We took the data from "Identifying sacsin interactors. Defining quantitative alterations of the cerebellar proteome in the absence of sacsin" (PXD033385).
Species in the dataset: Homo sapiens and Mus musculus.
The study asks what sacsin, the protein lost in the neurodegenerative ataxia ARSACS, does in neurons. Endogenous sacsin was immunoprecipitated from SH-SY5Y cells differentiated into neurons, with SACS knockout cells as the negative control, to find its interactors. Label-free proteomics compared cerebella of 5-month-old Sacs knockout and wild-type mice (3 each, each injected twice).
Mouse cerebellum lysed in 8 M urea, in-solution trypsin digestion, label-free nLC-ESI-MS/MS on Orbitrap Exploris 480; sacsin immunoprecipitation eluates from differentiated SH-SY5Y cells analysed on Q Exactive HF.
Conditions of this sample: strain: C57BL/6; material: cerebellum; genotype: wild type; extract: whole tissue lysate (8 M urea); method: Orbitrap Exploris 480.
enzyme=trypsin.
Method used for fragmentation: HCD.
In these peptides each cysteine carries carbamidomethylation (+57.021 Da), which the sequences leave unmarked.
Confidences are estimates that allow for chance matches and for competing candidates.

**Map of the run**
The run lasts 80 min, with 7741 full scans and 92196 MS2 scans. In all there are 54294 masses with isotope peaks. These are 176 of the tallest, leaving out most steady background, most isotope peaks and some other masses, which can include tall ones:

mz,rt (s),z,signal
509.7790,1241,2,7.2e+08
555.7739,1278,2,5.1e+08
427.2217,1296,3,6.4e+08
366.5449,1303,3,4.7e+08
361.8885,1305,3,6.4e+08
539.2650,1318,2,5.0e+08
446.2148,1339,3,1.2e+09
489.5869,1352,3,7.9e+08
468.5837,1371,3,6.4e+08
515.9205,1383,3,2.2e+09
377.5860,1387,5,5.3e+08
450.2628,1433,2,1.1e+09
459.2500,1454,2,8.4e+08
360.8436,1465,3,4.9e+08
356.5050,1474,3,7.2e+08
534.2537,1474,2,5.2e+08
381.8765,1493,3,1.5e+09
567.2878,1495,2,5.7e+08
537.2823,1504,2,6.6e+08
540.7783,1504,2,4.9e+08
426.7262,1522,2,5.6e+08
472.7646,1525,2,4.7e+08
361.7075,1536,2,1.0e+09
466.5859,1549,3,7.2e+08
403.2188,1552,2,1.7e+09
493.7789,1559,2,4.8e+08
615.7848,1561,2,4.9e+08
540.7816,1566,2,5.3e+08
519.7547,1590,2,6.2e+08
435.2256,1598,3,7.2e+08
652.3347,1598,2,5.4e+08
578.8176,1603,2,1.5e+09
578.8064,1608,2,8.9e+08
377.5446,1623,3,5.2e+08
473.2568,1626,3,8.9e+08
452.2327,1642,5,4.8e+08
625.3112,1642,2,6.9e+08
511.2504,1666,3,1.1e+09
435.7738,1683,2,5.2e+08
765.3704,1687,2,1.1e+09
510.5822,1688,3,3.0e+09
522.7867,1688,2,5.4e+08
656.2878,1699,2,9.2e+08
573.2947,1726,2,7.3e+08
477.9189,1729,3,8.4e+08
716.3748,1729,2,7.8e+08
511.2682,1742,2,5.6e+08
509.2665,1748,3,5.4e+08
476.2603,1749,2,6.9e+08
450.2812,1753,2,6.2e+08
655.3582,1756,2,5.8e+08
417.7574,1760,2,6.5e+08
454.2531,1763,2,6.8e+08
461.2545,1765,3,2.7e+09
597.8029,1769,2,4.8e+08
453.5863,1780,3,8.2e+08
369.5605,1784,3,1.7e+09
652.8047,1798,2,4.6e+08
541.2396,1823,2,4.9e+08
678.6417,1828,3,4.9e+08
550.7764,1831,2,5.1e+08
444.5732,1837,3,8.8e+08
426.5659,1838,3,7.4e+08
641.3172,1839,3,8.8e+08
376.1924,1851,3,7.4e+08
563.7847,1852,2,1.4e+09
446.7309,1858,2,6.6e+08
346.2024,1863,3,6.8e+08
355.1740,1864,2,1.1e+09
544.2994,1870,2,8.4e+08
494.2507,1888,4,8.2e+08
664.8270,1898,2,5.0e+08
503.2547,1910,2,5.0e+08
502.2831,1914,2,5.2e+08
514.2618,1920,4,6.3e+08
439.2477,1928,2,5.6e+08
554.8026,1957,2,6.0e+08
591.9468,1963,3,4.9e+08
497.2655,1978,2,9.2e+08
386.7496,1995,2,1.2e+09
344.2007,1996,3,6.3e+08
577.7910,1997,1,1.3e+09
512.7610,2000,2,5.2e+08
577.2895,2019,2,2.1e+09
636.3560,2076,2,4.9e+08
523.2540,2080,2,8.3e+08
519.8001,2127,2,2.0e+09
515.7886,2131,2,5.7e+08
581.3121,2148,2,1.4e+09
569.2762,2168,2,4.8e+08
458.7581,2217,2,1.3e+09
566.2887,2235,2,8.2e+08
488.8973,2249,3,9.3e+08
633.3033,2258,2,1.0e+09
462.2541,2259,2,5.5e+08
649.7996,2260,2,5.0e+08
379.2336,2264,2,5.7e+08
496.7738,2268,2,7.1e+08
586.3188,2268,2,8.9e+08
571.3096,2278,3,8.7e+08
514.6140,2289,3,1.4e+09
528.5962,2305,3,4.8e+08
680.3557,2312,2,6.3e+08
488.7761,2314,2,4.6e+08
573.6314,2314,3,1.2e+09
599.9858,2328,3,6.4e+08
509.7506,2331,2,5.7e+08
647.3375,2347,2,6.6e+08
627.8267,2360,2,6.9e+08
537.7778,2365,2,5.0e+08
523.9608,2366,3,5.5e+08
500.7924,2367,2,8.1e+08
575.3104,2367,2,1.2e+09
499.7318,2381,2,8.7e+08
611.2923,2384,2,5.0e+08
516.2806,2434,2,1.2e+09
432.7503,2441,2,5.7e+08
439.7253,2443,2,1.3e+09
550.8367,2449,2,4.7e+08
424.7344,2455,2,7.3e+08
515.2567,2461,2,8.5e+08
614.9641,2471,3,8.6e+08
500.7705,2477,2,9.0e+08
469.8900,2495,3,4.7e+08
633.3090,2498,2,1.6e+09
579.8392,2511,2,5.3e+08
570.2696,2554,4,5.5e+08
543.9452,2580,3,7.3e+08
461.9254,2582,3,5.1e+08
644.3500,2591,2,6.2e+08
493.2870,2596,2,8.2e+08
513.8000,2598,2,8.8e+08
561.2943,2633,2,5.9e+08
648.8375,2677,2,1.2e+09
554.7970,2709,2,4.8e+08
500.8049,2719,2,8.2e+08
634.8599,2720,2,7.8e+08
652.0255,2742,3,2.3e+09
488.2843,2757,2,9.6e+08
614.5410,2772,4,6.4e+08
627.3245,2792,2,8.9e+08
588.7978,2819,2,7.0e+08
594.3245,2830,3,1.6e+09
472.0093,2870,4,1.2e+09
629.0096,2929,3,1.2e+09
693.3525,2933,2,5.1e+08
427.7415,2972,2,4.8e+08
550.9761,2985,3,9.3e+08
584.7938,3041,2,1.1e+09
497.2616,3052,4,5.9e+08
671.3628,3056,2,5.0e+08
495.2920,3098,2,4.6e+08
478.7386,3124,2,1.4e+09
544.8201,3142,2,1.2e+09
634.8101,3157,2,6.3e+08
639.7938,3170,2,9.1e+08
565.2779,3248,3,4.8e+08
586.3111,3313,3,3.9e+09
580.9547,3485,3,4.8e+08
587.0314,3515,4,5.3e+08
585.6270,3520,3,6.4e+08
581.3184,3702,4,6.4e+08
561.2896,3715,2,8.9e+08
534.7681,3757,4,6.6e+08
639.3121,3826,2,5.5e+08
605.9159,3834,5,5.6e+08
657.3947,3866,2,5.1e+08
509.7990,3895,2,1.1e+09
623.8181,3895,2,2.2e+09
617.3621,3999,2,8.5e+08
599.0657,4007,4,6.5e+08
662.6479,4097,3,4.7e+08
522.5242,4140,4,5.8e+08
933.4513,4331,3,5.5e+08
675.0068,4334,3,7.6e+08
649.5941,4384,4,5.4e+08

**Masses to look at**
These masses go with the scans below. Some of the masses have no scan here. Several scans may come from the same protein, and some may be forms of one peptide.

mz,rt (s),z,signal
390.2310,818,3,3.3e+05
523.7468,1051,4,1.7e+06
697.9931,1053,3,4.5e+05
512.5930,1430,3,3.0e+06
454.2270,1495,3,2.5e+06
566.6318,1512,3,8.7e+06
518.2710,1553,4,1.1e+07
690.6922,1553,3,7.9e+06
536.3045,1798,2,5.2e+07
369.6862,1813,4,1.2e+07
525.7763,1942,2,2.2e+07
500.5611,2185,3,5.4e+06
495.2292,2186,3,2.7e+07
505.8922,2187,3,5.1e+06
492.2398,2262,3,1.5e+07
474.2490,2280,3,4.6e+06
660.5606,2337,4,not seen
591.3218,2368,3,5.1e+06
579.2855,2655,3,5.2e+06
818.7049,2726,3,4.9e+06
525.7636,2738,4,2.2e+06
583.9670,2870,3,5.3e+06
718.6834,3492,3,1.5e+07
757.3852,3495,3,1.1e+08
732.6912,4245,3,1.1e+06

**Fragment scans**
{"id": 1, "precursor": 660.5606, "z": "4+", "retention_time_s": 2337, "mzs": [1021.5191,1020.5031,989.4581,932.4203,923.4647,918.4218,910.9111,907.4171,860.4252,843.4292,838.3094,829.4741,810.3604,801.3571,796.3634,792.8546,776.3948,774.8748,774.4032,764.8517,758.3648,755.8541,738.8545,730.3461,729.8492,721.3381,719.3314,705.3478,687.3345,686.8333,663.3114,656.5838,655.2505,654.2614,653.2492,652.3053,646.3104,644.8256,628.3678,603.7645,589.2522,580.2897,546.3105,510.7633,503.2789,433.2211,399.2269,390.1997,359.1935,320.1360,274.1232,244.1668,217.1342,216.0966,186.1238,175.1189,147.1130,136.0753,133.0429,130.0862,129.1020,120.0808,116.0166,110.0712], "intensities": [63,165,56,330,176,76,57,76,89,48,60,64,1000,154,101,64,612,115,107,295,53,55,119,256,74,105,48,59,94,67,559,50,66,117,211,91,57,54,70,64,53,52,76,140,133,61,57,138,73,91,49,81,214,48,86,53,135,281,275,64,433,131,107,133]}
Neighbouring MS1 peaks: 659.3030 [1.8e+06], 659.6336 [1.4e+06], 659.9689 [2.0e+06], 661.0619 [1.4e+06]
Fragment ions: y1 = 147.11 | y4 = 390.20 | y5 = 503.28 | y6 = 663.31 | y7 = 776.39 | y8 = 923.46 | y9 = 1020.50 | y9^2 = 510.76 | y15^3 = 580.29 | b2 = 186.12 | b13^2 = 686.83 | b14^2 = 730.35 | b15^2 = 810.36 | b17^2 = 932.42 | y1-18 = 129.10 | y1-17 = 130.09 | b14-18^2 = 721.34 | b15-18^2 = 801.36 | internal-NT = 216.10 | internal-IC = 274.12 | F immonium = 120.08 | C(cam) immonium = 133.04 | b13^2 isotope = 687.33
Plausible peptides: {"GKGQENTGETRVDSCPFICLGGEK": 0.90}
Protein: Microtubule-associated protein (Map4, E9PZ43)

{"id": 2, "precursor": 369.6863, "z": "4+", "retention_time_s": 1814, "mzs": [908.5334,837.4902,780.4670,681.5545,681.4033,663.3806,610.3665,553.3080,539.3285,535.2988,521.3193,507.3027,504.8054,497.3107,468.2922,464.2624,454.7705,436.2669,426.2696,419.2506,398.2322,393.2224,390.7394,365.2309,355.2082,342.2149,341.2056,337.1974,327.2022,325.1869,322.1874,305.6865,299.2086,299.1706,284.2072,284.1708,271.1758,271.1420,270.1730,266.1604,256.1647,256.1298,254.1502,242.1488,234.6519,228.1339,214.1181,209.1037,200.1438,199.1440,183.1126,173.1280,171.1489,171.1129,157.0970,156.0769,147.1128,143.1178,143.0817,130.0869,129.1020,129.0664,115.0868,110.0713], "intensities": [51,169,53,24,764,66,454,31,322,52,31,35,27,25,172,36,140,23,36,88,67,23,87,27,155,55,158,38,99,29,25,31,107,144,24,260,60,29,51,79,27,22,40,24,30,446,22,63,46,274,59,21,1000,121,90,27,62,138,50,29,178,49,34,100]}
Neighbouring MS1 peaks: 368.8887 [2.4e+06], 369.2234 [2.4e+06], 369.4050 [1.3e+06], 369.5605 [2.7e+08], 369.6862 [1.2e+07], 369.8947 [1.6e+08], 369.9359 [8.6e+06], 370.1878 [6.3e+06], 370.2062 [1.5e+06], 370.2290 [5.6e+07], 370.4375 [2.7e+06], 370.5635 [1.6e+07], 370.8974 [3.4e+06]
Fragment ions: y1 = 147.11 | y2 = 284.17 | y3 = 355.21 | y4 = 468.29 | y4^2 = 234.65 | y5 = 539.33 | y1-18 = 129.10 | y1-17 = 130.09 | y2-18 = 266.16 | y3-18 = 337.20 | H immonium = 110.07
Plausible peptides: {"SGGAAQDYWALAHK isolated at M+1": 0.85, "anything else": 0.15}
Protein: IQ motif and SEC7 domain-containing protein 1 (Iqsec1, Q8R0S2)

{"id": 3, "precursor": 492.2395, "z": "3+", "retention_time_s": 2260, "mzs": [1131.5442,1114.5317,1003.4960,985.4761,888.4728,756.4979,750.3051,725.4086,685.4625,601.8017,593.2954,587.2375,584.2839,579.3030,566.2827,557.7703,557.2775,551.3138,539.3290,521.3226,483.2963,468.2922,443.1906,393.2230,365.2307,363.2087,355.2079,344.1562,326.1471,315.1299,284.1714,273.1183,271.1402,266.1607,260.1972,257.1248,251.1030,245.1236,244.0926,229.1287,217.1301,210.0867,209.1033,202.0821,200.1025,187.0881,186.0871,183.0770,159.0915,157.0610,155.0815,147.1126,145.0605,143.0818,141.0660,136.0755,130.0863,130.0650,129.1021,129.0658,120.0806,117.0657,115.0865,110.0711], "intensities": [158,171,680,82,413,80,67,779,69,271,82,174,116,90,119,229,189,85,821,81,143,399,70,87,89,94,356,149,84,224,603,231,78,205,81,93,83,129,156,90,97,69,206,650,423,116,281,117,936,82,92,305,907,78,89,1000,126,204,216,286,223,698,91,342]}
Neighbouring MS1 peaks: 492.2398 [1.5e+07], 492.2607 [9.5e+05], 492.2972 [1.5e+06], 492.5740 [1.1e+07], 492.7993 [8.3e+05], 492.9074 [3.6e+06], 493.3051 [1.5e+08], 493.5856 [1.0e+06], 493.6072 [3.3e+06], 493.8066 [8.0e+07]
Fragment ions: y1 = 147.11 | y2 = 284.17 | y3 = 355.21 | y4 = 468.29 | y5 = 539.33 | y6 = 725.41 | y6^2 = 363.21 | y7 = 888.47 | y8 = 1003.50 | y9^2 = 566.28 | y10^2 = 601.80 | b2 = 145.06 | b3 = 202.08 | b4 = 273.12 | b5 = 344.16 | b7 = 587.24 | b8 = 750.31 | y1-18 = 129.10 | y1-17 = 130.09 | y2-18 = 266.16 | y9-17 = 1114.53 | y9-18^2 = 557.28 | y9-17^2 = 557.77 | b5-18 = 326.15 | a2 = 117.07 | a4 = 245.12 | internal-AA-28 = 115.09 | internal-GA = 129.07 | internal-AA = 143.08 | internal-GGA = 186.09 | internal-AQ = 200.10 | internal-AH = 209.10 | internal-QD = 244.09 | internal-GGAA = 257.12 | internal-AAQ = 271.14 | internal-AQD = 315.13 | internal-ALAH = 393.22 | H immonium = 110.07 | Y immonium = 136.08 | W immonium = 159.09
Plausible peptides: {"SGGAAQDYWALAHK": 0.99}
Protein: IQ motif and SEC7 domain-containing protein 1 (Iqsec1, Q8R0S2)

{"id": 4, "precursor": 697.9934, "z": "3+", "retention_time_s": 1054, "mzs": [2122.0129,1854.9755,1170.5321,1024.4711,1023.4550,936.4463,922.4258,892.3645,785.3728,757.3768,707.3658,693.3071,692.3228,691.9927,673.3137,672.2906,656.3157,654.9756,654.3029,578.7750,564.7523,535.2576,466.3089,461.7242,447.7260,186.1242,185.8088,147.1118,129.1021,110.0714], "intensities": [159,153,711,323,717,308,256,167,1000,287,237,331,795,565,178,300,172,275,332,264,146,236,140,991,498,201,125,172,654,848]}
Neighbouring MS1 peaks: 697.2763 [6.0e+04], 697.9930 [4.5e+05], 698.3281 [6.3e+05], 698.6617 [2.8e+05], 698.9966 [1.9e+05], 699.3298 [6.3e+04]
Fragment ions: y1 = 147.11 | y7 = 707.37 | y9 = 936.45 | y10 = 1023.46 | y11 = 1170.53 | y12^2 = 654.30 | y17^3 = 654.98 | b5 = 672.29 | b6 = 785.37 | b7 = 922.43 | b7^2 = 461.72 | b8^2 = 535.26 | b9^2 = 578.78 | b11^2 = 693.31 | y1-18 = 129.10 | a6 = 757.38 | p-18^3 = 691.99 | p-17^3 = 692.32 | internal-GK = 186.12 | H immonium = 110.07
Plausible peptides: {"EREEQIHFSNDSNSSGKK": 0.90}
Protein: Microtubule-associated protein (Map4, E9PZ43)

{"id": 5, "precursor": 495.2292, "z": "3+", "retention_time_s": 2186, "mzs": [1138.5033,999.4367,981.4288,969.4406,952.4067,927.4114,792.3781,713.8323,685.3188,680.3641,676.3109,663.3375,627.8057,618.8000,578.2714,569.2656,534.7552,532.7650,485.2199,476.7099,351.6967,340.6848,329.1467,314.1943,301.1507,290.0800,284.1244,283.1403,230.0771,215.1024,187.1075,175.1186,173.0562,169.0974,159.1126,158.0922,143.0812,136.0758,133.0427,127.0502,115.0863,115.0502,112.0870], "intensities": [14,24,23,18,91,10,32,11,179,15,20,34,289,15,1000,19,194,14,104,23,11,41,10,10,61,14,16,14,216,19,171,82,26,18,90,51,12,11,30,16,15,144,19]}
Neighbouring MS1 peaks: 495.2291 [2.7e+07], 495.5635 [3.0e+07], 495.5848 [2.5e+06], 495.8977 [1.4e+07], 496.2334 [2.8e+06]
Fragment ions: y1 = 175.12 | y4 = 680.36 | y4^2 = 340.68 | y6 = 969.44 | y6^2 = 485.22 | y7^2 = 534.76 | y8^2 = 578.27 | y9^2 = 627.81 | y10^2 = 685.32 | y11^2 = 713.83 | b2 = 115.05 | b3 = 230.08 | b4 = 329.15 | y1-17 = 158.09 | y2-17 = 314.19 | y4-17 = 663.34 | y5-17 = 792.38 | y6-17 = 952.41 | y6-17^2 = 476.71 | y8-17 = 1138.50 | y8-18^2 = 569.27 | y9-18^2 = 618.80 | y10-18^2 = 676.31 | a4 = 301.15 | internal-VS-28 = 159.11 | internal-VS-18 = 169.10 | internal-GD = 173.06 | internal-VS = 187.11 | internal-DV = 215.10 | internal-CE = 290.08 | R-17 immonium = 112.09 | C(cam) immonium = 133.04 | Y immonium = 136.08
Plausible peptides: {"GGDVSVCEWYRR": 0.99}
Protein: Cytochrome c oxidase subunit 6B1 (Cox6b1, P56391)

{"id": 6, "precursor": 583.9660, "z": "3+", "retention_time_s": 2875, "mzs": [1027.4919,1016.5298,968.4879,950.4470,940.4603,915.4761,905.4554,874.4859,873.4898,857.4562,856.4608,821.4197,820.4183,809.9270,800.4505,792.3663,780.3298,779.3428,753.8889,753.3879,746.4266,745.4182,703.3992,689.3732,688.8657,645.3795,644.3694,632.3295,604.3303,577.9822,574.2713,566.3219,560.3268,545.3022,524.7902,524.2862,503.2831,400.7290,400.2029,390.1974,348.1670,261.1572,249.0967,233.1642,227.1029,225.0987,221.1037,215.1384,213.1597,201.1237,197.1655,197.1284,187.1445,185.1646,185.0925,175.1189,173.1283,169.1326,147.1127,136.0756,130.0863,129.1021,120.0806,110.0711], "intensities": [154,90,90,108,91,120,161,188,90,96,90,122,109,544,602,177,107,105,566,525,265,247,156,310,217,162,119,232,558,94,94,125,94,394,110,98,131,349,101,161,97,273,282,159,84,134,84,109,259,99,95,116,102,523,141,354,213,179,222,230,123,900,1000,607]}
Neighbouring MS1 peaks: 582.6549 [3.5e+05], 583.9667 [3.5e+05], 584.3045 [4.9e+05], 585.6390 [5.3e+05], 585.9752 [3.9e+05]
Fragment ions: y1 = 147.11 | y2 = 261.16 | y3 = 390.20 | y4 = 503.28 | y5 = 604.33 | y6 = 703.40 | y7 = 800.45 | y7^2 = 400.73 | y8 = 915.48 | y9 = 1016.53 | b2 = 213.16 | b9 = 950.45 | y1-18 = 129.10 | y1-17 = 130.09 | a2 = 185.16 | F immonium = 120.08
Plausible peptides: {"LVESGFTTDPVTIENK": 0.99}
Protein: Immunoglobulin heavy constant mu (Ighm, P01872)

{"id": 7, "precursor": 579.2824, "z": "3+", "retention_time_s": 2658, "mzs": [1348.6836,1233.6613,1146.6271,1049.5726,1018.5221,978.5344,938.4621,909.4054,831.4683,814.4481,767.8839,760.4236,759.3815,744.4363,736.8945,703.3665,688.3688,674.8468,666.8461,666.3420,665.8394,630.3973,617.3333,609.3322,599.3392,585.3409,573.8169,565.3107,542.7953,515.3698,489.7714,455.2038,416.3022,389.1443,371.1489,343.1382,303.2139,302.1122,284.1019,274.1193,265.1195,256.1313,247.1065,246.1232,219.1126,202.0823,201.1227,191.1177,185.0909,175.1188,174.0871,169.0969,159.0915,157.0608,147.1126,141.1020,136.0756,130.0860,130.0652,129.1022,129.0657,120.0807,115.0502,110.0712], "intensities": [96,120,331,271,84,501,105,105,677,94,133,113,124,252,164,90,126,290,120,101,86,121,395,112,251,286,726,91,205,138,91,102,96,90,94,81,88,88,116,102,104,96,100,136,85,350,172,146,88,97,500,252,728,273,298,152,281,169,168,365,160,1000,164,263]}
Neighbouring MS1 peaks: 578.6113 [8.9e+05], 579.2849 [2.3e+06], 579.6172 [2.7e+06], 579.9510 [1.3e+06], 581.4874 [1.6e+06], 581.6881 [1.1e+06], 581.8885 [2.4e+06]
Fragment ions: y1 = 147.11 | y2 = 303.21 | y3 = 416.30 | y4 = 515.37 | y5 = 630.40 | y6 = 744.44 | y7 = 831.47 | y8 = 978.53 | y8^2 = 489.77 | y9 = 1049.57 | y10 = 1146.63 | y10^2 = 573.82 | y11 = 1233.66 | y11^2 = 617.33 | y12 = 1348.68 | y12^2 = 674.85 | y13^2 = 767.88 | b2 = 202.08 | y1-18 = 129.10 | y1-17 = 130.09 | y7-17 = 814.45 | y12-18^2 = 665.84 | a2 = 174.09 | internal-PA-28 = 141.10 | internal-PA = 169.10 | internal-SP = 185.09 | internal-AF-28 = 191.12 | internal-AF = 219.11 | internal-SW-28 = 246.12 | internal-SPA = 256.13 | internal-SW = 274.12 | internal-WD = 302.11 | internal-SWD = 389.14 | F immonium = 120.08 | W immonium = 159.09 | y12-18^2 isotope = 666.34 | y12-18^2 2nd isotope = 666.85
Plausible peptides: {"NSWDSPAFSNDVIRK": 0.99}
Protein: IQ motif and SEC7 domain-containing protein 1 (Iqsec1, Q8R0S2)

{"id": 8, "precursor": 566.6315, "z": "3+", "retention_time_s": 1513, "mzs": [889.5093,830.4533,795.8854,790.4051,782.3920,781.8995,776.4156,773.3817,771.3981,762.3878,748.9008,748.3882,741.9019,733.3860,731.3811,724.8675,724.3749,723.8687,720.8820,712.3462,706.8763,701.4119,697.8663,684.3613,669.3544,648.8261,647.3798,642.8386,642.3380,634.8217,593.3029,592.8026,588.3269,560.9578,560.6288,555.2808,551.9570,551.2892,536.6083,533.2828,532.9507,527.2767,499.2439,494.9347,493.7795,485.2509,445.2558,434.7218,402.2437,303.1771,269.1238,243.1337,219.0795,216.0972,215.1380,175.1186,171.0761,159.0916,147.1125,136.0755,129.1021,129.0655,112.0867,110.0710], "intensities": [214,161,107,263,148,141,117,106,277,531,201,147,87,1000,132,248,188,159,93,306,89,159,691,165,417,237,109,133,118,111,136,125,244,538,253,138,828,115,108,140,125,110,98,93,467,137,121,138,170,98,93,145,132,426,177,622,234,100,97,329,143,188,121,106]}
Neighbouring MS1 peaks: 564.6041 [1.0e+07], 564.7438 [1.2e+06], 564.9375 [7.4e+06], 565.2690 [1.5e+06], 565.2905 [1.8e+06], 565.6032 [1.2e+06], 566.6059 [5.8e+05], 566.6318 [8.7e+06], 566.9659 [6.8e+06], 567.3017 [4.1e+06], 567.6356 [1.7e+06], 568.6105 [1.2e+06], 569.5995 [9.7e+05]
Fragment ions: y1 = 175.12 | y2 = 303.18 | y3 = 402.24 | y4 = 588.33 | y5 = 701.41 | y6 = 830.45 | y7^2 = 493.78 | y8^2 = 551.29 | y12^2 = 741.90 | y12^3 = 494.93 | y13^3 = 532.95 | b2 = 216.10 | b8^2 = 434.72 | b9^2 = 499.24 | b11^2 = 648.83 | b13^2 = 762.39 | y10-17^2 = 669.35 | y11-17^2 = 697.87 | y12-17^2 = 733.39 | y13-17^2 = 790.41 | b3-18 = 269.12 | p-18^3 = 560.63 | p-17^3 = 560.96 | internal-AG = 129.07 | internal-EL-28 = 215.14 | internal-EL = 243.13 | R-17 immonium = 112.09 | W immonium = 159.09 | y13^3 isotope = 533.28
Plausible peptides: {"TNAGPRDRELWVQR": 0.99}
Protein: Ubiquitin-fold modifier-conjugating enzyme 1 (Ufc1, Q9CR09)

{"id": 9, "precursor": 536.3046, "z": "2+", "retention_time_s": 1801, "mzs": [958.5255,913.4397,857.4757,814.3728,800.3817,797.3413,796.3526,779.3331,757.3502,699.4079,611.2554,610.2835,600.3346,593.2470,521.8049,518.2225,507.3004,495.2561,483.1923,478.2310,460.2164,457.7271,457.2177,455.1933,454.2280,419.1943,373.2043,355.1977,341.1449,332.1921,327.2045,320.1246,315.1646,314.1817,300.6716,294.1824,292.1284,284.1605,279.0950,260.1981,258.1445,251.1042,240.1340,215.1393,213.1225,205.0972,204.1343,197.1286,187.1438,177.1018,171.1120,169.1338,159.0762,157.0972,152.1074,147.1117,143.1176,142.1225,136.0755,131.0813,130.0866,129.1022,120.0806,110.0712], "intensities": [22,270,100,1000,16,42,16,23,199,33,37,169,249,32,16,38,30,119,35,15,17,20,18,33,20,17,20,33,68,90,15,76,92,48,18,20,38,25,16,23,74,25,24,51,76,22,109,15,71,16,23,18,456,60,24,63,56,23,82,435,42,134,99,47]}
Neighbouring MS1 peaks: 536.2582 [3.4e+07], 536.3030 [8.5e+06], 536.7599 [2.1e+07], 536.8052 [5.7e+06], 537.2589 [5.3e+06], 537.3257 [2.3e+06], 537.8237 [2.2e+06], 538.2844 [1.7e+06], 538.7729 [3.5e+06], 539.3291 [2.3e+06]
Fragment ions: y1 = 147.11 | y2 = 260.20 | y6 = 600.33 | y6^2 = 300.67 | y7 = 699.41 | y9 = 857.48 | y10 = 958.53 | b2 = 215.14 | b4 = 373.20 | y1-18 = 129.10 | y1-17 = 130.09 | b2-18 = 197.13 | b3-18 = 284.16 | b4-18 = 355.20 | a2 = 187.14
Plausible peptides: {"LTSAVPGADIK": 0.90}
Protein: IQ motif and SEC7 domain-containing protein 1 (Iqsec1, Q8R0S2)
Looks chimeric with: SAVGFDYQGK (2+), giving b2 = 159.08 | y2 = 204.13 | b3 = 258.14 | b4 = 315.16 | y3 = 332.19 | y4 = 495.26 | y5 = 610.28 | y6 = 757.35 | y7 = 814.37 | y8 = 913.44

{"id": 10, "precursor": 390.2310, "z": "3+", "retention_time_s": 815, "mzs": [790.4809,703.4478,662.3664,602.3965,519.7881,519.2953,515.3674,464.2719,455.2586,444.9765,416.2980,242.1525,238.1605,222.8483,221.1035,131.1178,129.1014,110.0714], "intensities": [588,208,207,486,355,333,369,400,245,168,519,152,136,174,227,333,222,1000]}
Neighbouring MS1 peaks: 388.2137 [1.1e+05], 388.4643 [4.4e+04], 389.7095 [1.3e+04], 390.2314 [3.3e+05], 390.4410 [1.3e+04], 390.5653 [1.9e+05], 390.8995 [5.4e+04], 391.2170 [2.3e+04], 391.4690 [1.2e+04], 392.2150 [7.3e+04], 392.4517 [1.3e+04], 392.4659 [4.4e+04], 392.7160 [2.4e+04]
Fragment ions: y3 = 416.30 | y4 = 515.37 | y5 = 602.40 | y6 = 703.45 | y7 = 790.48 | y8^2 = 464.27 | b2 = 242.15 | y1-18 = 129.10 | y9-18^2 = 519.30 | y9-17^2 = 519.79 | H immonium = 110.07
Plausible peptides: {"LQHSTSVLRK": 0.99}
Protein: IQ motif and SEC7 domain-containing protein 1 (Iqsec1, Q8R0S2)

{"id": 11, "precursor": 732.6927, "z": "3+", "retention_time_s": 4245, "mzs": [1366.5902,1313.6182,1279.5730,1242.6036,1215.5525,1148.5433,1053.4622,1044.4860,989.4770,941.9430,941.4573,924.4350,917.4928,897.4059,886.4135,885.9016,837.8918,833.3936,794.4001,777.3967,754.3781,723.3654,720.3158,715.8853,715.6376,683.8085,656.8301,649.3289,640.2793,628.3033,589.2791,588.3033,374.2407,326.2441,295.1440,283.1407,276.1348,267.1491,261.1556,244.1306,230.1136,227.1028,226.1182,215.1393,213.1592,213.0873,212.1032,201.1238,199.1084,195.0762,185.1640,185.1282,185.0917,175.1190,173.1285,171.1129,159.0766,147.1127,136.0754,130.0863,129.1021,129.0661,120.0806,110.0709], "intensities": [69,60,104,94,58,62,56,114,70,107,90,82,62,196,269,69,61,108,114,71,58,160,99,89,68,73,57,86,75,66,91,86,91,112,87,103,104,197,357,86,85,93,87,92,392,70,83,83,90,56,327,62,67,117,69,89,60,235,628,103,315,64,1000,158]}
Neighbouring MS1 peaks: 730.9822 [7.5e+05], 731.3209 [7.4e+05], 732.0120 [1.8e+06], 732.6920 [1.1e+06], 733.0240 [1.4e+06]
Fragment ions: y1 = 147.11 | y2 = 261.16 | y3 = 374.24 | y5 = 649.33 | y6 = 777.40 | y7 = 924.44 | y8 = 1053.46 | y10 = 1279.57 | y10^2 = 640.28 | y11 = 1366.59 | y11^2 = 683.81 | b2 = 213.16 | b3 = 326.24 | b8 = 917.49 | y1-18 = 129.10 | y1-17 = 130.09 | y2-17 = 244.13 | a2 = 185.16 | F immonium = 120.08
Plausible peptides: {"VLLFQTQSPEEM(+15.99)QGW(+31.99)INK": 0.85, "anything else": 0.15}
Protein: PH and SEC7 domain-containing protein 3 (Psd3, Q2PFD7)

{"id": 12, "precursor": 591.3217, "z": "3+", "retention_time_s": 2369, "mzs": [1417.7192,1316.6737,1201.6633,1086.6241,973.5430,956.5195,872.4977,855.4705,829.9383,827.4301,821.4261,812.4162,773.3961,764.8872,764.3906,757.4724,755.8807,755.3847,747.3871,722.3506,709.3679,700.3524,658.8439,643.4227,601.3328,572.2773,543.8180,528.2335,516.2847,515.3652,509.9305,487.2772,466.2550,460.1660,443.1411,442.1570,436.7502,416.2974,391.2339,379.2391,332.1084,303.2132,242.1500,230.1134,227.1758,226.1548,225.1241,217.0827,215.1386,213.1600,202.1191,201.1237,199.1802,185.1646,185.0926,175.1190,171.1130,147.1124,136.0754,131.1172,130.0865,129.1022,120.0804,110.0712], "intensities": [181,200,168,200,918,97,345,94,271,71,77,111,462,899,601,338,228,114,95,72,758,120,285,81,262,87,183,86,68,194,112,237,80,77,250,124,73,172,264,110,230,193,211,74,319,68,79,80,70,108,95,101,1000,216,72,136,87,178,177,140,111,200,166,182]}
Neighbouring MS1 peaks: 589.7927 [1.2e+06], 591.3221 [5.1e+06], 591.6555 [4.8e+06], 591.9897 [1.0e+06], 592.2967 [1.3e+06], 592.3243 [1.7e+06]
Fragment ions: y1 = 147.11 | y2 = 303.21 | y3 = 416.30 | y4 = 515.37 | y5 = 643.42 | y6 = 757.47 | y6^2 = 379.24 | y7 = 872.50 | y7^2 = 436.75 | y8 = 973.54 | y8^2 = 487.28 | y9 = 1086.62 | y9^2 = 543.82 | y10 = 1201.66 | y10^2 = 601.33 | y11 = 1316.67 | y11^2 = 658.84 | y12 = 1417.72 | y12^2 = 709.37 | y13^2 = 773.40 | y14^2 = 829.94 | b2 = 227.18 | y1-18 = 129.10 | y1-17 = 130.09 | y7-17 = 855.47 | y8-17 = 956.52 | y12-18^2 = 700.35 | y13-18^2 = 764.39 | y13-17^2 = 764.89 | y14-17^2 = 821.43 | a2 = 199.18 | internal-VL-28 = 185.16 | internal-QT-28 = 202.12 | internal-VL = 213.16 | internal-IT = 215.14 | internal-TD = 217.08 | internal-QT = 230.11 | internal-LQ = 242.15 | internal-TDD = 332.11 | internal-QTDD = 460.17
Plausible peptides: {"ILQTDDITDNQVLRK": 0.99}
Protein: BEN domain-containing protein 6 (Bend6, Q6PFX2)

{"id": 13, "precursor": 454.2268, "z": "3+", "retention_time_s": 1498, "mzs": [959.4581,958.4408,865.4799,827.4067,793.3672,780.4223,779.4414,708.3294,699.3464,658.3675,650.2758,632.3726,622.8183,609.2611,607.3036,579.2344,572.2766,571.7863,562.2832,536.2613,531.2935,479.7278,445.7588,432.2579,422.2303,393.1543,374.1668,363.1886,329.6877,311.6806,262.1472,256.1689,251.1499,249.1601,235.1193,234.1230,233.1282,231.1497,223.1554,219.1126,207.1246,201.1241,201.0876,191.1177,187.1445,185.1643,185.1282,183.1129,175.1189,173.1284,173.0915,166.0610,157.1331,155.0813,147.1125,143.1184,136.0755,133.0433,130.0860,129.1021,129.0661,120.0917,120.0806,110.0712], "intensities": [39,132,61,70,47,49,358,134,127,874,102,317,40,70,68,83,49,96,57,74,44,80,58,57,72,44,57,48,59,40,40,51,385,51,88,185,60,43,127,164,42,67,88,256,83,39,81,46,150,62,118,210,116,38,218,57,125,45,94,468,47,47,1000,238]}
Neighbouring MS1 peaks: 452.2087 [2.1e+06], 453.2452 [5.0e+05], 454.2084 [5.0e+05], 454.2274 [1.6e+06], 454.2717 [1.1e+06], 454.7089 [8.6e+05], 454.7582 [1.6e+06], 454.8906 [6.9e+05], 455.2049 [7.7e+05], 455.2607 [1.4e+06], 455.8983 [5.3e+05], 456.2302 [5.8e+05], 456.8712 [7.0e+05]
Fragment ions: y1 = 147.11 | y3 = 363.19 | y5 = 562.28 | y6 = 699.35 | y7 = 827.41 | y8 = 958.44 | y8^2 = 479.73 | y9^2 = 536.26 | y10^2 = 571.79 | y11^2 = 607.30 | b2 = 219.11 | y1-18 = 129.10 | y1-17 = 130.09 | y3-18^2 = 173.09 | a2 = 191.12 | H immonium = 110.07 | F immonium = 120.08
Plausible peptides: {"FAALMQHQATDK": 0.99}
Protein: Lariat debranching enzyme (Dbr1, Q923B1)

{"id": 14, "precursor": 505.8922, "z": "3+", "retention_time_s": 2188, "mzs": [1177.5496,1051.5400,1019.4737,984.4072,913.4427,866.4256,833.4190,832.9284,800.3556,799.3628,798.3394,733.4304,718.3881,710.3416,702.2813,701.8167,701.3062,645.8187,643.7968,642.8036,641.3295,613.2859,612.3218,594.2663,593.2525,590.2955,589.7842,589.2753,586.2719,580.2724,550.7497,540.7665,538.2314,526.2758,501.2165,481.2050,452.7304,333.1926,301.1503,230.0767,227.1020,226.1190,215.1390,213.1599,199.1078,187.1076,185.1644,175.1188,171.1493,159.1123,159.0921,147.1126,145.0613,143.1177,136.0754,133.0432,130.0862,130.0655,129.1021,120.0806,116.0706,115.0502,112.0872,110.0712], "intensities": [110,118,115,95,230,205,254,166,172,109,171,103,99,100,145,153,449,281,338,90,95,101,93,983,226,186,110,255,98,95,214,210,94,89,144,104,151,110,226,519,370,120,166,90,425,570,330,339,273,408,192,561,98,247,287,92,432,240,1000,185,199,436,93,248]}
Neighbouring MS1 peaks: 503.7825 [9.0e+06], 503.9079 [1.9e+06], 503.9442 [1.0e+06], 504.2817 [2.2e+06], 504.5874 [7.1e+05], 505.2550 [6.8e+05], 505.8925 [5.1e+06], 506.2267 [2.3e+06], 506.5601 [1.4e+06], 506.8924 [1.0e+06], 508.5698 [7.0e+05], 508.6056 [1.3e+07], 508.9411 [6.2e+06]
Against scan 5, this peptide measures about 31.99 Da heavier. Shared peaks include scan 5's b2, b3 and y1. Shifted by that mass, divided by the ion's charge: scan 5's y6^2 to 501.22, y7^2 to 550.75, y8^2 to 594.27, y9^2 to 643.80.
Fragment ions: y1 = 175.12 | y6^2 = 501.22 | y7^2 = 550.75 | y8^2 = 594.27 | y9^2 = 643.80 | b2 = 115.05 | b3 = 230.08 | y6-17 = 984.41 | R-17 immonium = 112.09 | C(cam) immonium = 133.04 | Y immonium = 136.08 | W immonium = 159.09
Plausible peptides: {"GGDVSVCEW(+31.99)YRR": 0.75, "anything else": 0.25}
Protein: Cytochrome c oxidase subunit 6B1 (Cox6b1, P56391), if the peptide is right

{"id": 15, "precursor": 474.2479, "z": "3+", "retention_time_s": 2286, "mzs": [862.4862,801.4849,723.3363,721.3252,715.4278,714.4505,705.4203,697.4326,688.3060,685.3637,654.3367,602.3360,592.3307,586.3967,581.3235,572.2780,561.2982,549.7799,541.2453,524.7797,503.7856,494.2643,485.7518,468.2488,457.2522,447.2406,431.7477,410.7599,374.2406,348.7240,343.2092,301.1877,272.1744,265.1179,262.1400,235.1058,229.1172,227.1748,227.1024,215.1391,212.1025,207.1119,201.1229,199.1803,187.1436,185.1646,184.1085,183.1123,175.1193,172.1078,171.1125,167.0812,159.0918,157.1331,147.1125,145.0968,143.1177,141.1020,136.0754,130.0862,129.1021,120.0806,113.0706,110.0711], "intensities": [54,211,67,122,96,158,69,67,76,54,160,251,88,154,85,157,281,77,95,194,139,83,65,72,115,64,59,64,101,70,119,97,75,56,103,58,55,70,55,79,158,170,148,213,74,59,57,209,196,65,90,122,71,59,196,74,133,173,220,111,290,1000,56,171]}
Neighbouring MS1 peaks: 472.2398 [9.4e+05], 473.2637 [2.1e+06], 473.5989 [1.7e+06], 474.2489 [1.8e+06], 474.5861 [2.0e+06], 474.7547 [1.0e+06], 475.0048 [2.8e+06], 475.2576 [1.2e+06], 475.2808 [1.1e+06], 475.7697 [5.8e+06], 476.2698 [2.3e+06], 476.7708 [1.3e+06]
Fragment ions: y1 = 147.11 | y5 = 602.34 | y7 = 862.49 | y7^2 = 431.75 | y9^2 = 524.78 | y10^2 = 581.32 | y1-18 = 129.10 | y1-17 = 130.09 | b5-18 = 541.25 | b6-18 = 688.31 | p-18^3 = 468.25 | F immonium = 120.08
Plausible peptides: {"QMIGEFLGNRQK": 0.99}
Protein: IQ motif and SEC7 domain-containing protein 1 (Iqsec1, Q8R0S2) (or a close relative)

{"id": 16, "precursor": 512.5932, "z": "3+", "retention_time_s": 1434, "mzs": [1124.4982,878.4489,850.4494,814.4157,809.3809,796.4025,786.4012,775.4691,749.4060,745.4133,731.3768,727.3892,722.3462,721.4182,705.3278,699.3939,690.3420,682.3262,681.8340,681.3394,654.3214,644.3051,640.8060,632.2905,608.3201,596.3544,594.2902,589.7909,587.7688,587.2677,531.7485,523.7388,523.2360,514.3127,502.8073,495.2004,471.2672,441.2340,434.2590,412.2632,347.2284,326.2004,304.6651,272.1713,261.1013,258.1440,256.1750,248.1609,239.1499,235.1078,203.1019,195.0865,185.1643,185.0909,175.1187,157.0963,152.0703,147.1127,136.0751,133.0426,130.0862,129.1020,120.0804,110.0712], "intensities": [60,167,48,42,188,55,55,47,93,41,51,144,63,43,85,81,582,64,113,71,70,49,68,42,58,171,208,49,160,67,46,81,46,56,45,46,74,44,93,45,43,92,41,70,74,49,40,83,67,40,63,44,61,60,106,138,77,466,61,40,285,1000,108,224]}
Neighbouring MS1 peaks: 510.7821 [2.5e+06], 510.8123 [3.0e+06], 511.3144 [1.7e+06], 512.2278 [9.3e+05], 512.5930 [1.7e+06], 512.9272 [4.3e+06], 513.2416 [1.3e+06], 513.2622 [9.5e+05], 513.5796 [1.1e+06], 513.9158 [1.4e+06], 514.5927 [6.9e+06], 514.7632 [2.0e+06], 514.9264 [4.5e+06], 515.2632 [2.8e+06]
Fragment ions: y1 = 147.11 | y3 = 347.23 | y4 = 434.26 | y5 = 594.29 | y6 = 722.35 | y7 = 809.38 | y10 = 1124.50 | y11^2 = 640.81 | y12^2 = 690.34 | b2 = 157.10 | b4 = 412.26 | b6 = 596.35 | b7 = 727.39 | b8 = 814.42 | y1-17 = 130.09 | y6-17 = 705.33 | y11-17^2 = 632.29 | y12-18^2 = 681.34 | y12-17^2 = 681.83 | b8-18 = 796.40 | a2 = 129.10 | a7 = 699.39 | internal-PS = 185.09 | internal-VR = 256.18 | C(cam) immonium = 133.04
Plausible peptides: {"GVVRPSMSQCSSLK": 0.99}
Protein: IQ motif and SEC7 domain-containing protein 1 (Iqsec1, Q8R0S2)

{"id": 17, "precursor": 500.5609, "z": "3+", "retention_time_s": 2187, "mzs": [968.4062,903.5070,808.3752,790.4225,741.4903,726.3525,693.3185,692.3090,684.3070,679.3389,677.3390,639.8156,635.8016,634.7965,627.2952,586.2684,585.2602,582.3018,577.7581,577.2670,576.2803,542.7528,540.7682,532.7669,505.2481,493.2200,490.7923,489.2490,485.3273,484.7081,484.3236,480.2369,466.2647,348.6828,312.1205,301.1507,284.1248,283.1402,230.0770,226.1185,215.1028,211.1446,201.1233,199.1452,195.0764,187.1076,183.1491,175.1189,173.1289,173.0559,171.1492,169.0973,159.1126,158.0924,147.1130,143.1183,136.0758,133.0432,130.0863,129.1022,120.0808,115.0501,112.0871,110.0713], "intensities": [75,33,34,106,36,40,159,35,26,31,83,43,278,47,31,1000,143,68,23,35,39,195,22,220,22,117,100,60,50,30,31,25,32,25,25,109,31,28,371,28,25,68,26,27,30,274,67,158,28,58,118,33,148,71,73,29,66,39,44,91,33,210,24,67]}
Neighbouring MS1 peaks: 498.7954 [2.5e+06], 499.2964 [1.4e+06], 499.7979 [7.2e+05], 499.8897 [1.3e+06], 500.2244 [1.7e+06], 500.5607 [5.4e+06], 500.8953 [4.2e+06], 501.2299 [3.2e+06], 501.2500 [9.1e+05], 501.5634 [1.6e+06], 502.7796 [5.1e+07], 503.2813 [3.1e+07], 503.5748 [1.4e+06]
Relative to scan 5, this peptide measures about 16.00 Da heavier. Shared peaks include scan 5's b2, b3 and y1. Shifted by that mass, divided by the ion's charge: that scan's y4^2 to 348.68, y6^2 to 493.22, y7^2 to 542.75, y8^2 to 586.27, y9^2 to 635.80.
Fragment ions: y1 = 175.12 | y4^2 = 348.68 | y6^2 = 493.22 | y7^2 = 542.75 | y8^2 = 586.27 | y9^2 = 635.80 | y10^2 = 693.32 | b2 = 115.05 | b3 = 230.08 | y1-17 = 158.09 | y5-17 = 808.38 | y6-17 = 968.41 | y6-17^2 = 484.71 | y8-18^2 = 577.27 | y8-17^2 = 577.76 | y9-17^2 = 627.30 | y10-18^2 = 684.31 | internal-VS-28 = 159.11 | internal-VS-18 = 169.10 | internal-GD = 173.06 | internal-VS = 187.11 | internal-DV = 215.10 | R-17 immonium = 112.09 | C(cam) immonium = 133.04 | Y immonium = 136.08
Plausible peptides: {"GGDVSVCEW(+15.99)YRR": 0.70, "anything else": 0.30}
Protein: Cytochrome c oxidase subunit 6B1 (Cox6b1, P56391), if the peptide is right

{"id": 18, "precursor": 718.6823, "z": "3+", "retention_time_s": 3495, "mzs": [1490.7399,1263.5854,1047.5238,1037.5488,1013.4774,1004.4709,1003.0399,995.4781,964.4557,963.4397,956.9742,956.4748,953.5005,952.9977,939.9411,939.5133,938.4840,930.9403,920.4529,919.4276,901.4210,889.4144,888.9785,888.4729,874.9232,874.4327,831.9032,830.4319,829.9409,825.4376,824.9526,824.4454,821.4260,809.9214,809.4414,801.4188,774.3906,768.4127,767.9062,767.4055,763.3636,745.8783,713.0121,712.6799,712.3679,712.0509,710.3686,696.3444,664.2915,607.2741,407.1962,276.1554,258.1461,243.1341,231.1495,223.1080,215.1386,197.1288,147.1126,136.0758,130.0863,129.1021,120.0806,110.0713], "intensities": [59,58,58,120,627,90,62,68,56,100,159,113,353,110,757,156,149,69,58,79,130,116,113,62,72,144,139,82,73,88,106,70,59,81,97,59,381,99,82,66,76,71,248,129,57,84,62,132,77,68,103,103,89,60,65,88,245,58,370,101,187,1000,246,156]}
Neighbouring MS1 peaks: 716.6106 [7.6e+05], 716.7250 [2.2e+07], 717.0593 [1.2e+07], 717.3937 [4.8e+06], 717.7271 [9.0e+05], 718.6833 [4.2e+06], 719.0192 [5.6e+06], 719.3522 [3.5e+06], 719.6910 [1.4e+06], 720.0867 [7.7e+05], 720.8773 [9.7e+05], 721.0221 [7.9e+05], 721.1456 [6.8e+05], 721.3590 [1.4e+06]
Fragment ions: y1 = 147.11 | y2 = 276.16 | y3 = 407.20 | y5 = 664.29 | y6 = 763.36 | y8 = 963.44 | y13^2 = 774.39 | y14^2 = 831.90 | y15^2 = 889.41 | y17^2 = 1013.48 | b5 = 607.27 | b12^2 = 696.34 | b13 = 1490.74 | b13^2 = 745.88 | b15^2 = 874.43 | b16^2 = 939.94 | b17^2 = 1004.47 | y1-18 = 129.10 | y1-17 = 130.09 | y2-18 = 258.15 | b16-18^2 = 930.94 | b17-18^2 = 995.48 | p-18^3 = 712.68 | p-17^3 = 713.01 | F immonium = 120.08
Plausible peptides: {"KFTDDLRESVAEVQEMEK": 0.99}
Protein: IQ motif and SEC7 domain-containing protein 1 (Iqsec1, Q8R0S2)

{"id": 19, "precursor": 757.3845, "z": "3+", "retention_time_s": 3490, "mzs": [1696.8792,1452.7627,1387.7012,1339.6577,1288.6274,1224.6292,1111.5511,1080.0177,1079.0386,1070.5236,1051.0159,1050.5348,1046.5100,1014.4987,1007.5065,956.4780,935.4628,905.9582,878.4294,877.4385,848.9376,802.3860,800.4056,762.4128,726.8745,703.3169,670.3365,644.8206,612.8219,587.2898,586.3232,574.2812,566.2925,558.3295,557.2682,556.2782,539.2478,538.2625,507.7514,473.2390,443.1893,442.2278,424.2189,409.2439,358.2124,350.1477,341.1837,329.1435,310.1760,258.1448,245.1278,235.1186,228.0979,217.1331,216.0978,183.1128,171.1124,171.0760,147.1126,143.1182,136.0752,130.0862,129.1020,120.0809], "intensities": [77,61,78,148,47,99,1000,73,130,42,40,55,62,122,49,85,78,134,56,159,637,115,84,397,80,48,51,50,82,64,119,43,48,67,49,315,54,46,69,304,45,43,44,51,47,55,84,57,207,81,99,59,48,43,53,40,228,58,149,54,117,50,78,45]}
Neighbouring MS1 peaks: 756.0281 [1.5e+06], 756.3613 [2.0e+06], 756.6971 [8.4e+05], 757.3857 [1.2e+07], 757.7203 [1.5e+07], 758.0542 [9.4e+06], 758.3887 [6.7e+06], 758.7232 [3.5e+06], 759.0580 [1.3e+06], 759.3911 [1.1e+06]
Fragment ions: y1 = 147.11 | y2 = 310.18 | y3 = 409.24 | y7 = 762.41 | y8 = 877.44 | y9 = 1014.50 | y9^2 = 507.75 | y10 = 1111.55 | y10^2 = 556.28 | y11 = 1224.63 | y11^2 = 612.82 | y12 = 1339.66 | y12^2 = 670.34 | y13 = 1452.76 | y13^2 = 726.87 | y14^2 = 800.41 | y15 = 1696.88 | y15^2 = 848.94 | y16^2 = 905.96 | y17^2 = 956.48 | y20^2 = 1079.04 | b2 = 171.11 | b3 = 258.14 | b6 = 574.28 | b10 = 1046.51 | y1-18 = 129.10 | y1-17 = 130.09 | y20-17^2 = 1070.52 | b4-18 = 341.18 | b5-18 = 442.23 | a2 = 143.12 | internal-TN = 216.10 | internal-PF-28 = 217.13 | internal-PH = 235.12 | internal-PF = 245.13 | internal-PHD = 350.15 | internal-PFL = 358.21 | internal-PFLD = 473.24 | internal-PFLDI = 586.32 | F immonium = 120.08 | Y immonium = 136.08
Plausible peptides: {"IGSTTNPFLDIPHDPNAAVYK": 0.99}
Protein: PH and SEC7 domain-containing protein 3 (Psd3, Q2PFD7)

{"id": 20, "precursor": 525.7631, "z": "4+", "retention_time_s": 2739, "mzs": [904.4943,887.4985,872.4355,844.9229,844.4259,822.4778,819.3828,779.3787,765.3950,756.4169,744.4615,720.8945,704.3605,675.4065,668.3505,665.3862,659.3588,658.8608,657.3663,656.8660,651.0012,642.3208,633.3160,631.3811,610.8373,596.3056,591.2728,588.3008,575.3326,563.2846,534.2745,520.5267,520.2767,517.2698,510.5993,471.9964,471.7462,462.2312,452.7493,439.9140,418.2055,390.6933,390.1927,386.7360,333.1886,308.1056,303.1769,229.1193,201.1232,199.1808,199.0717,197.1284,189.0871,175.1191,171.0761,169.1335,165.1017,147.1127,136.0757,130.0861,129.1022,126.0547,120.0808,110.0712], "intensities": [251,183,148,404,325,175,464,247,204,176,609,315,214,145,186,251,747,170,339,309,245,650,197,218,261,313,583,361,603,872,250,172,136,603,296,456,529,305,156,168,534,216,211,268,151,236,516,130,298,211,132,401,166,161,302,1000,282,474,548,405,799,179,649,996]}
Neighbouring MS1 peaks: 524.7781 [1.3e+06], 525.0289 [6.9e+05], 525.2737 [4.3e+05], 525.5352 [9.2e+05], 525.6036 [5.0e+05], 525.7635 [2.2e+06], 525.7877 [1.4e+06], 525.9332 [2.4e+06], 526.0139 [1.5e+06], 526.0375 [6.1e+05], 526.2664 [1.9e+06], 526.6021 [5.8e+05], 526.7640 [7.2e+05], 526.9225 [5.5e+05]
Fragment ions: y1 = 147.11 | y6^2 = 386.74 | y7 = 887.50 | y10^2 = 610.84 | y11^2 = 668.35 | y13^2 = 765.40 | y13^3 = 510.60 | y14^3 = 534.27 | y15^2 = 844.43 | y15^3 = 563.28 | y16^3 = 596.31 | y17^4 = 471.75 | y1-18 = 129.10 | y1-17 = 130.09 | b2-18 = 199.07 | a2 = 189.09 | H immonium = 110.07 | Y immonium = 136.08 | y17^4 isotope = 472.00 | y15^2 isotope = 844.92
Plausible peptides: {"ESPVSAGHDAYVDLDRQLK": 0.99}
Protein: Protein Hook homolog 3 (Hook3, Q8BUK6)
Looks chimeric with: ILGADTSVDLEETGR (3+), giving y1 = 175.12 | y3 = 333.19 | y4 = 462.23 | y5 = 591.27 | y6 = 704.36 | y7 = 819.38 | b9 = 872.44

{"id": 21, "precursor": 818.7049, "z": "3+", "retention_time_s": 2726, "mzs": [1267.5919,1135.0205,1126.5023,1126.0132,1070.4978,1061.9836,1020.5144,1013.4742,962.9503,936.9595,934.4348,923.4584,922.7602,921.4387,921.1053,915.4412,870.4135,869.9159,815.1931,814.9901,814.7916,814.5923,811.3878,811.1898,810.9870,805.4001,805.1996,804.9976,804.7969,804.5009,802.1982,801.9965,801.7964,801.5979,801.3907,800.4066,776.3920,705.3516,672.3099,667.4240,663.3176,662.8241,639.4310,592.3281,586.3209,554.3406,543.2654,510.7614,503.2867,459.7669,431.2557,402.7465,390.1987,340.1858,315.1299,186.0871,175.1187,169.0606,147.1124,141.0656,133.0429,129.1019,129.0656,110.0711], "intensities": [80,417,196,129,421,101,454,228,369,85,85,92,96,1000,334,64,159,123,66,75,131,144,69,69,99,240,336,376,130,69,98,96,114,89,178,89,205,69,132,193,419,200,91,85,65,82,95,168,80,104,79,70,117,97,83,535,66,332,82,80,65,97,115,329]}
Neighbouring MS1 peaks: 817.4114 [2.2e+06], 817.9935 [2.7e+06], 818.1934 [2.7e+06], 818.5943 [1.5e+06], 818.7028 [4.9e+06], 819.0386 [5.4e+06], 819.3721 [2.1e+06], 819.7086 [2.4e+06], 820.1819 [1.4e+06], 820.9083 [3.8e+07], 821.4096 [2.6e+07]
Relative to scan 1, the neutral mass is about 185.12 Da lighter. Recurring here: that scan's y1, y4, y5, y6, y7, y8, y9 and y9^2.
Fragment ions: y1 = 147.11 | y4 = 390.20 | y5 = 503.29 | y6 = 663.32 | y7 = 776.39 | y8 = 923.46 | y9 = 1020.51 | y9^2 = 510.76 | y11 = 1267.59 | y15^2 = 869.92 | y16^2 = 934.43 | y17^2 = 962.95 | y18^2 = 1013.47 | y19^2 = 1070.50 | y20^2 = 1135.02 | b2 = 186.09 | b3 = 315.13 | y1-18 = 129.10 | y19-17^2 = 1061.98 | y20-18^2 = 1126.01 | y20-17^2 = 1126.50 | b2-17 = 169.06 | C(cam) immonium = 133.04 | y15^2 isotope = 870.41
Plausible peptides: {"GQENTGETRVDSCPFICLGGEK": 0.99}
Protein: Microtubule-associated protein (Map4, E9PZ43)

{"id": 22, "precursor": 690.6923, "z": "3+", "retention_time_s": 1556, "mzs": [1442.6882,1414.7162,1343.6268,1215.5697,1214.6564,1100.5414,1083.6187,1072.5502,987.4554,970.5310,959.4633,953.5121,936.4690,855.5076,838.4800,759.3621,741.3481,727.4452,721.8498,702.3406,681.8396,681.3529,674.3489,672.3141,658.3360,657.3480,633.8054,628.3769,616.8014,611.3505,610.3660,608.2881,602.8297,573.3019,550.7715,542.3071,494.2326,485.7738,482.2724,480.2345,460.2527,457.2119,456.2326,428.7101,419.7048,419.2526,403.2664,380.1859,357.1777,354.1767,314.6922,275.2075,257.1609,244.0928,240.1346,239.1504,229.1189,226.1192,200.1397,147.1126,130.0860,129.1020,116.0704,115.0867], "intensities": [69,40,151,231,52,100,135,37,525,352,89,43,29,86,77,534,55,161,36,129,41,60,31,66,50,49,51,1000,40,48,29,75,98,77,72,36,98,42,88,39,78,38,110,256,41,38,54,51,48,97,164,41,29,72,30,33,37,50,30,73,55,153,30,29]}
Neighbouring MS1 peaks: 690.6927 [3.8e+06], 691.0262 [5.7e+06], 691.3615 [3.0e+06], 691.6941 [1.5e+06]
Fragment ions: y1 = 147.11 | y2 = 275.21 | y3 = 403.27 | y5 = 628.38 | y5^2 = 314.69 | y6 = 727.45 | y7 = 855.51 | y8 = 970.53 | y8^2 = 485.77 | y9 = 1083.62 | y9^2 = 542.31 | y10 = 1214.66 | b5 = 573.30 | b6 = 702.34 | b7 = 759.36 | b7^2 = 380.19 | b8^2 = 428.71 | b9 = 987.46 | b9^2 = 494.23 | b10 = 1100.54 | b10^2 = 550.77 | b11 = 1215.57 | b11^2 = 608.29 | b12 = 1343.63 | b12^2 = 672.31 | b13 = 1442.69 | b13^2 = 721.85 | y1-18 = 129.10 | y1-17 = 130.09 | y5-17 = 611.35 | y7-17 = 838.48 | y8-17 = 953.51 | b7-18 = 741.35 | b8-18^2 = 419.70 | a6 = 674.35 | a9 = 959.46 | a10 = 1072.55 | internal-PQ = 226.12 | internal-LD = 229.12 | internal-DQ = 244.09 | internal-QK = 257.16 | internal-PQQ = 354.18 | internal-LDQ = 357.18 | internal-PMLD = 457.21 | internal-PQQK = 482.27
Plausible peptides: {"LRSSEEGPMLDQVPQQKK": 0.99}
Protein: Microtubule-associated protein (Map4, E9PZ43)

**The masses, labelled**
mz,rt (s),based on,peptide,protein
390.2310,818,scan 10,LQHSTSVLRK,Iqsec1
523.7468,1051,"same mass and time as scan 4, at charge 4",EREEQIHFSNDSNSSGKK,Map4
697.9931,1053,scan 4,EREEQIHFSNDSNSSGKK,Map4
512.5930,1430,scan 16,GVVRPSMSQCSSLK,Iqsec1
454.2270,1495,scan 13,FAALMQHQATDK,Dbr1
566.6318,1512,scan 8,TNAGPRDRELWVQR,Ufc1
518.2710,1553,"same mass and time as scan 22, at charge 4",LRSSEEGPMLDQVPQQKK,Map4
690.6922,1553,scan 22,LRSSEEGPMLDQVPQQKK,Map4
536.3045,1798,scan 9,LTSAVPGADIK,Iqsec1
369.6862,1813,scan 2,SGGAAQDYWALAHK isolated at M+1,Iqsec1
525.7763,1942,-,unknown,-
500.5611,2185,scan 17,GGDVSVCEW(+15.99)YRR (uncertain),"Cox6b1, if the peptide is right"
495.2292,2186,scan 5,GGDVSVCEWYRR,Cox6b1
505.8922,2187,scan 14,GGDVSVCEW(+31.99)YRR (uncertain),"Cox6b1, if the peptide is right"
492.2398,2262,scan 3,SGGAAQDYWALAHK,Iqsec1
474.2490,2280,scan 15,QMIGEFLGNRQK,Iqsec1 (or a close relative)
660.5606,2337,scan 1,GKGQENTGETRVDSCPFICLGGEK,Map4
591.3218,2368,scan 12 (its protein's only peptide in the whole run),ILQTDDITDNQVLRK,Bend6 (rests on one peptide)
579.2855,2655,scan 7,NSWDSPAFSNDVIRK,Iqsec1
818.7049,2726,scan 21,GQENTGETRVDSCPFICLGGEK,Map4
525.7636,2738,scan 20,ESPVSAGHDAYVDLDRQLK,Hook3
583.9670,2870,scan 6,LVESGFTTDPVTIENK,Ighm
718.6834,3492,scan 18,KFTDDLRESVAEVQEMEK,Iqsec1
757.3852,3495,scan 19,IGSTTNPFLDIPHDPNAAVYK,Psd3
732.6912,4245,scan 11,VLLFQTQSPEEM(+15.99)QGW(+31.99)INK,Psd3

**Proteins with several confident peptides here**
- Scans 1, 4, 21 and 22: 4 peptides of Microtubule-associated protein (Map4, E9PZ43). These scans cover residues 274-291, 391-408 and 431-454 of its 933 residues.
- Scans 2, 3, 7, 9, 10, 15, 16 and 18: 7 peptides of IQ motif and SEC7 domain-containing protein 1 (Iqsec1, Q8R0S2). These scans cover residues 83-92, 334-347, 509-523, 570-581, 825-835, 850-867 and 879-892 of its 961 residues. 1 of the peptides could also come from a close relative.
- Scans 11 and 19: 2 peptides of PH and SEC7 domain-containing protein 3 (Psd3, Q2PFD7). These scans cover residues 757-777 and 864-881 of its 1037 residues.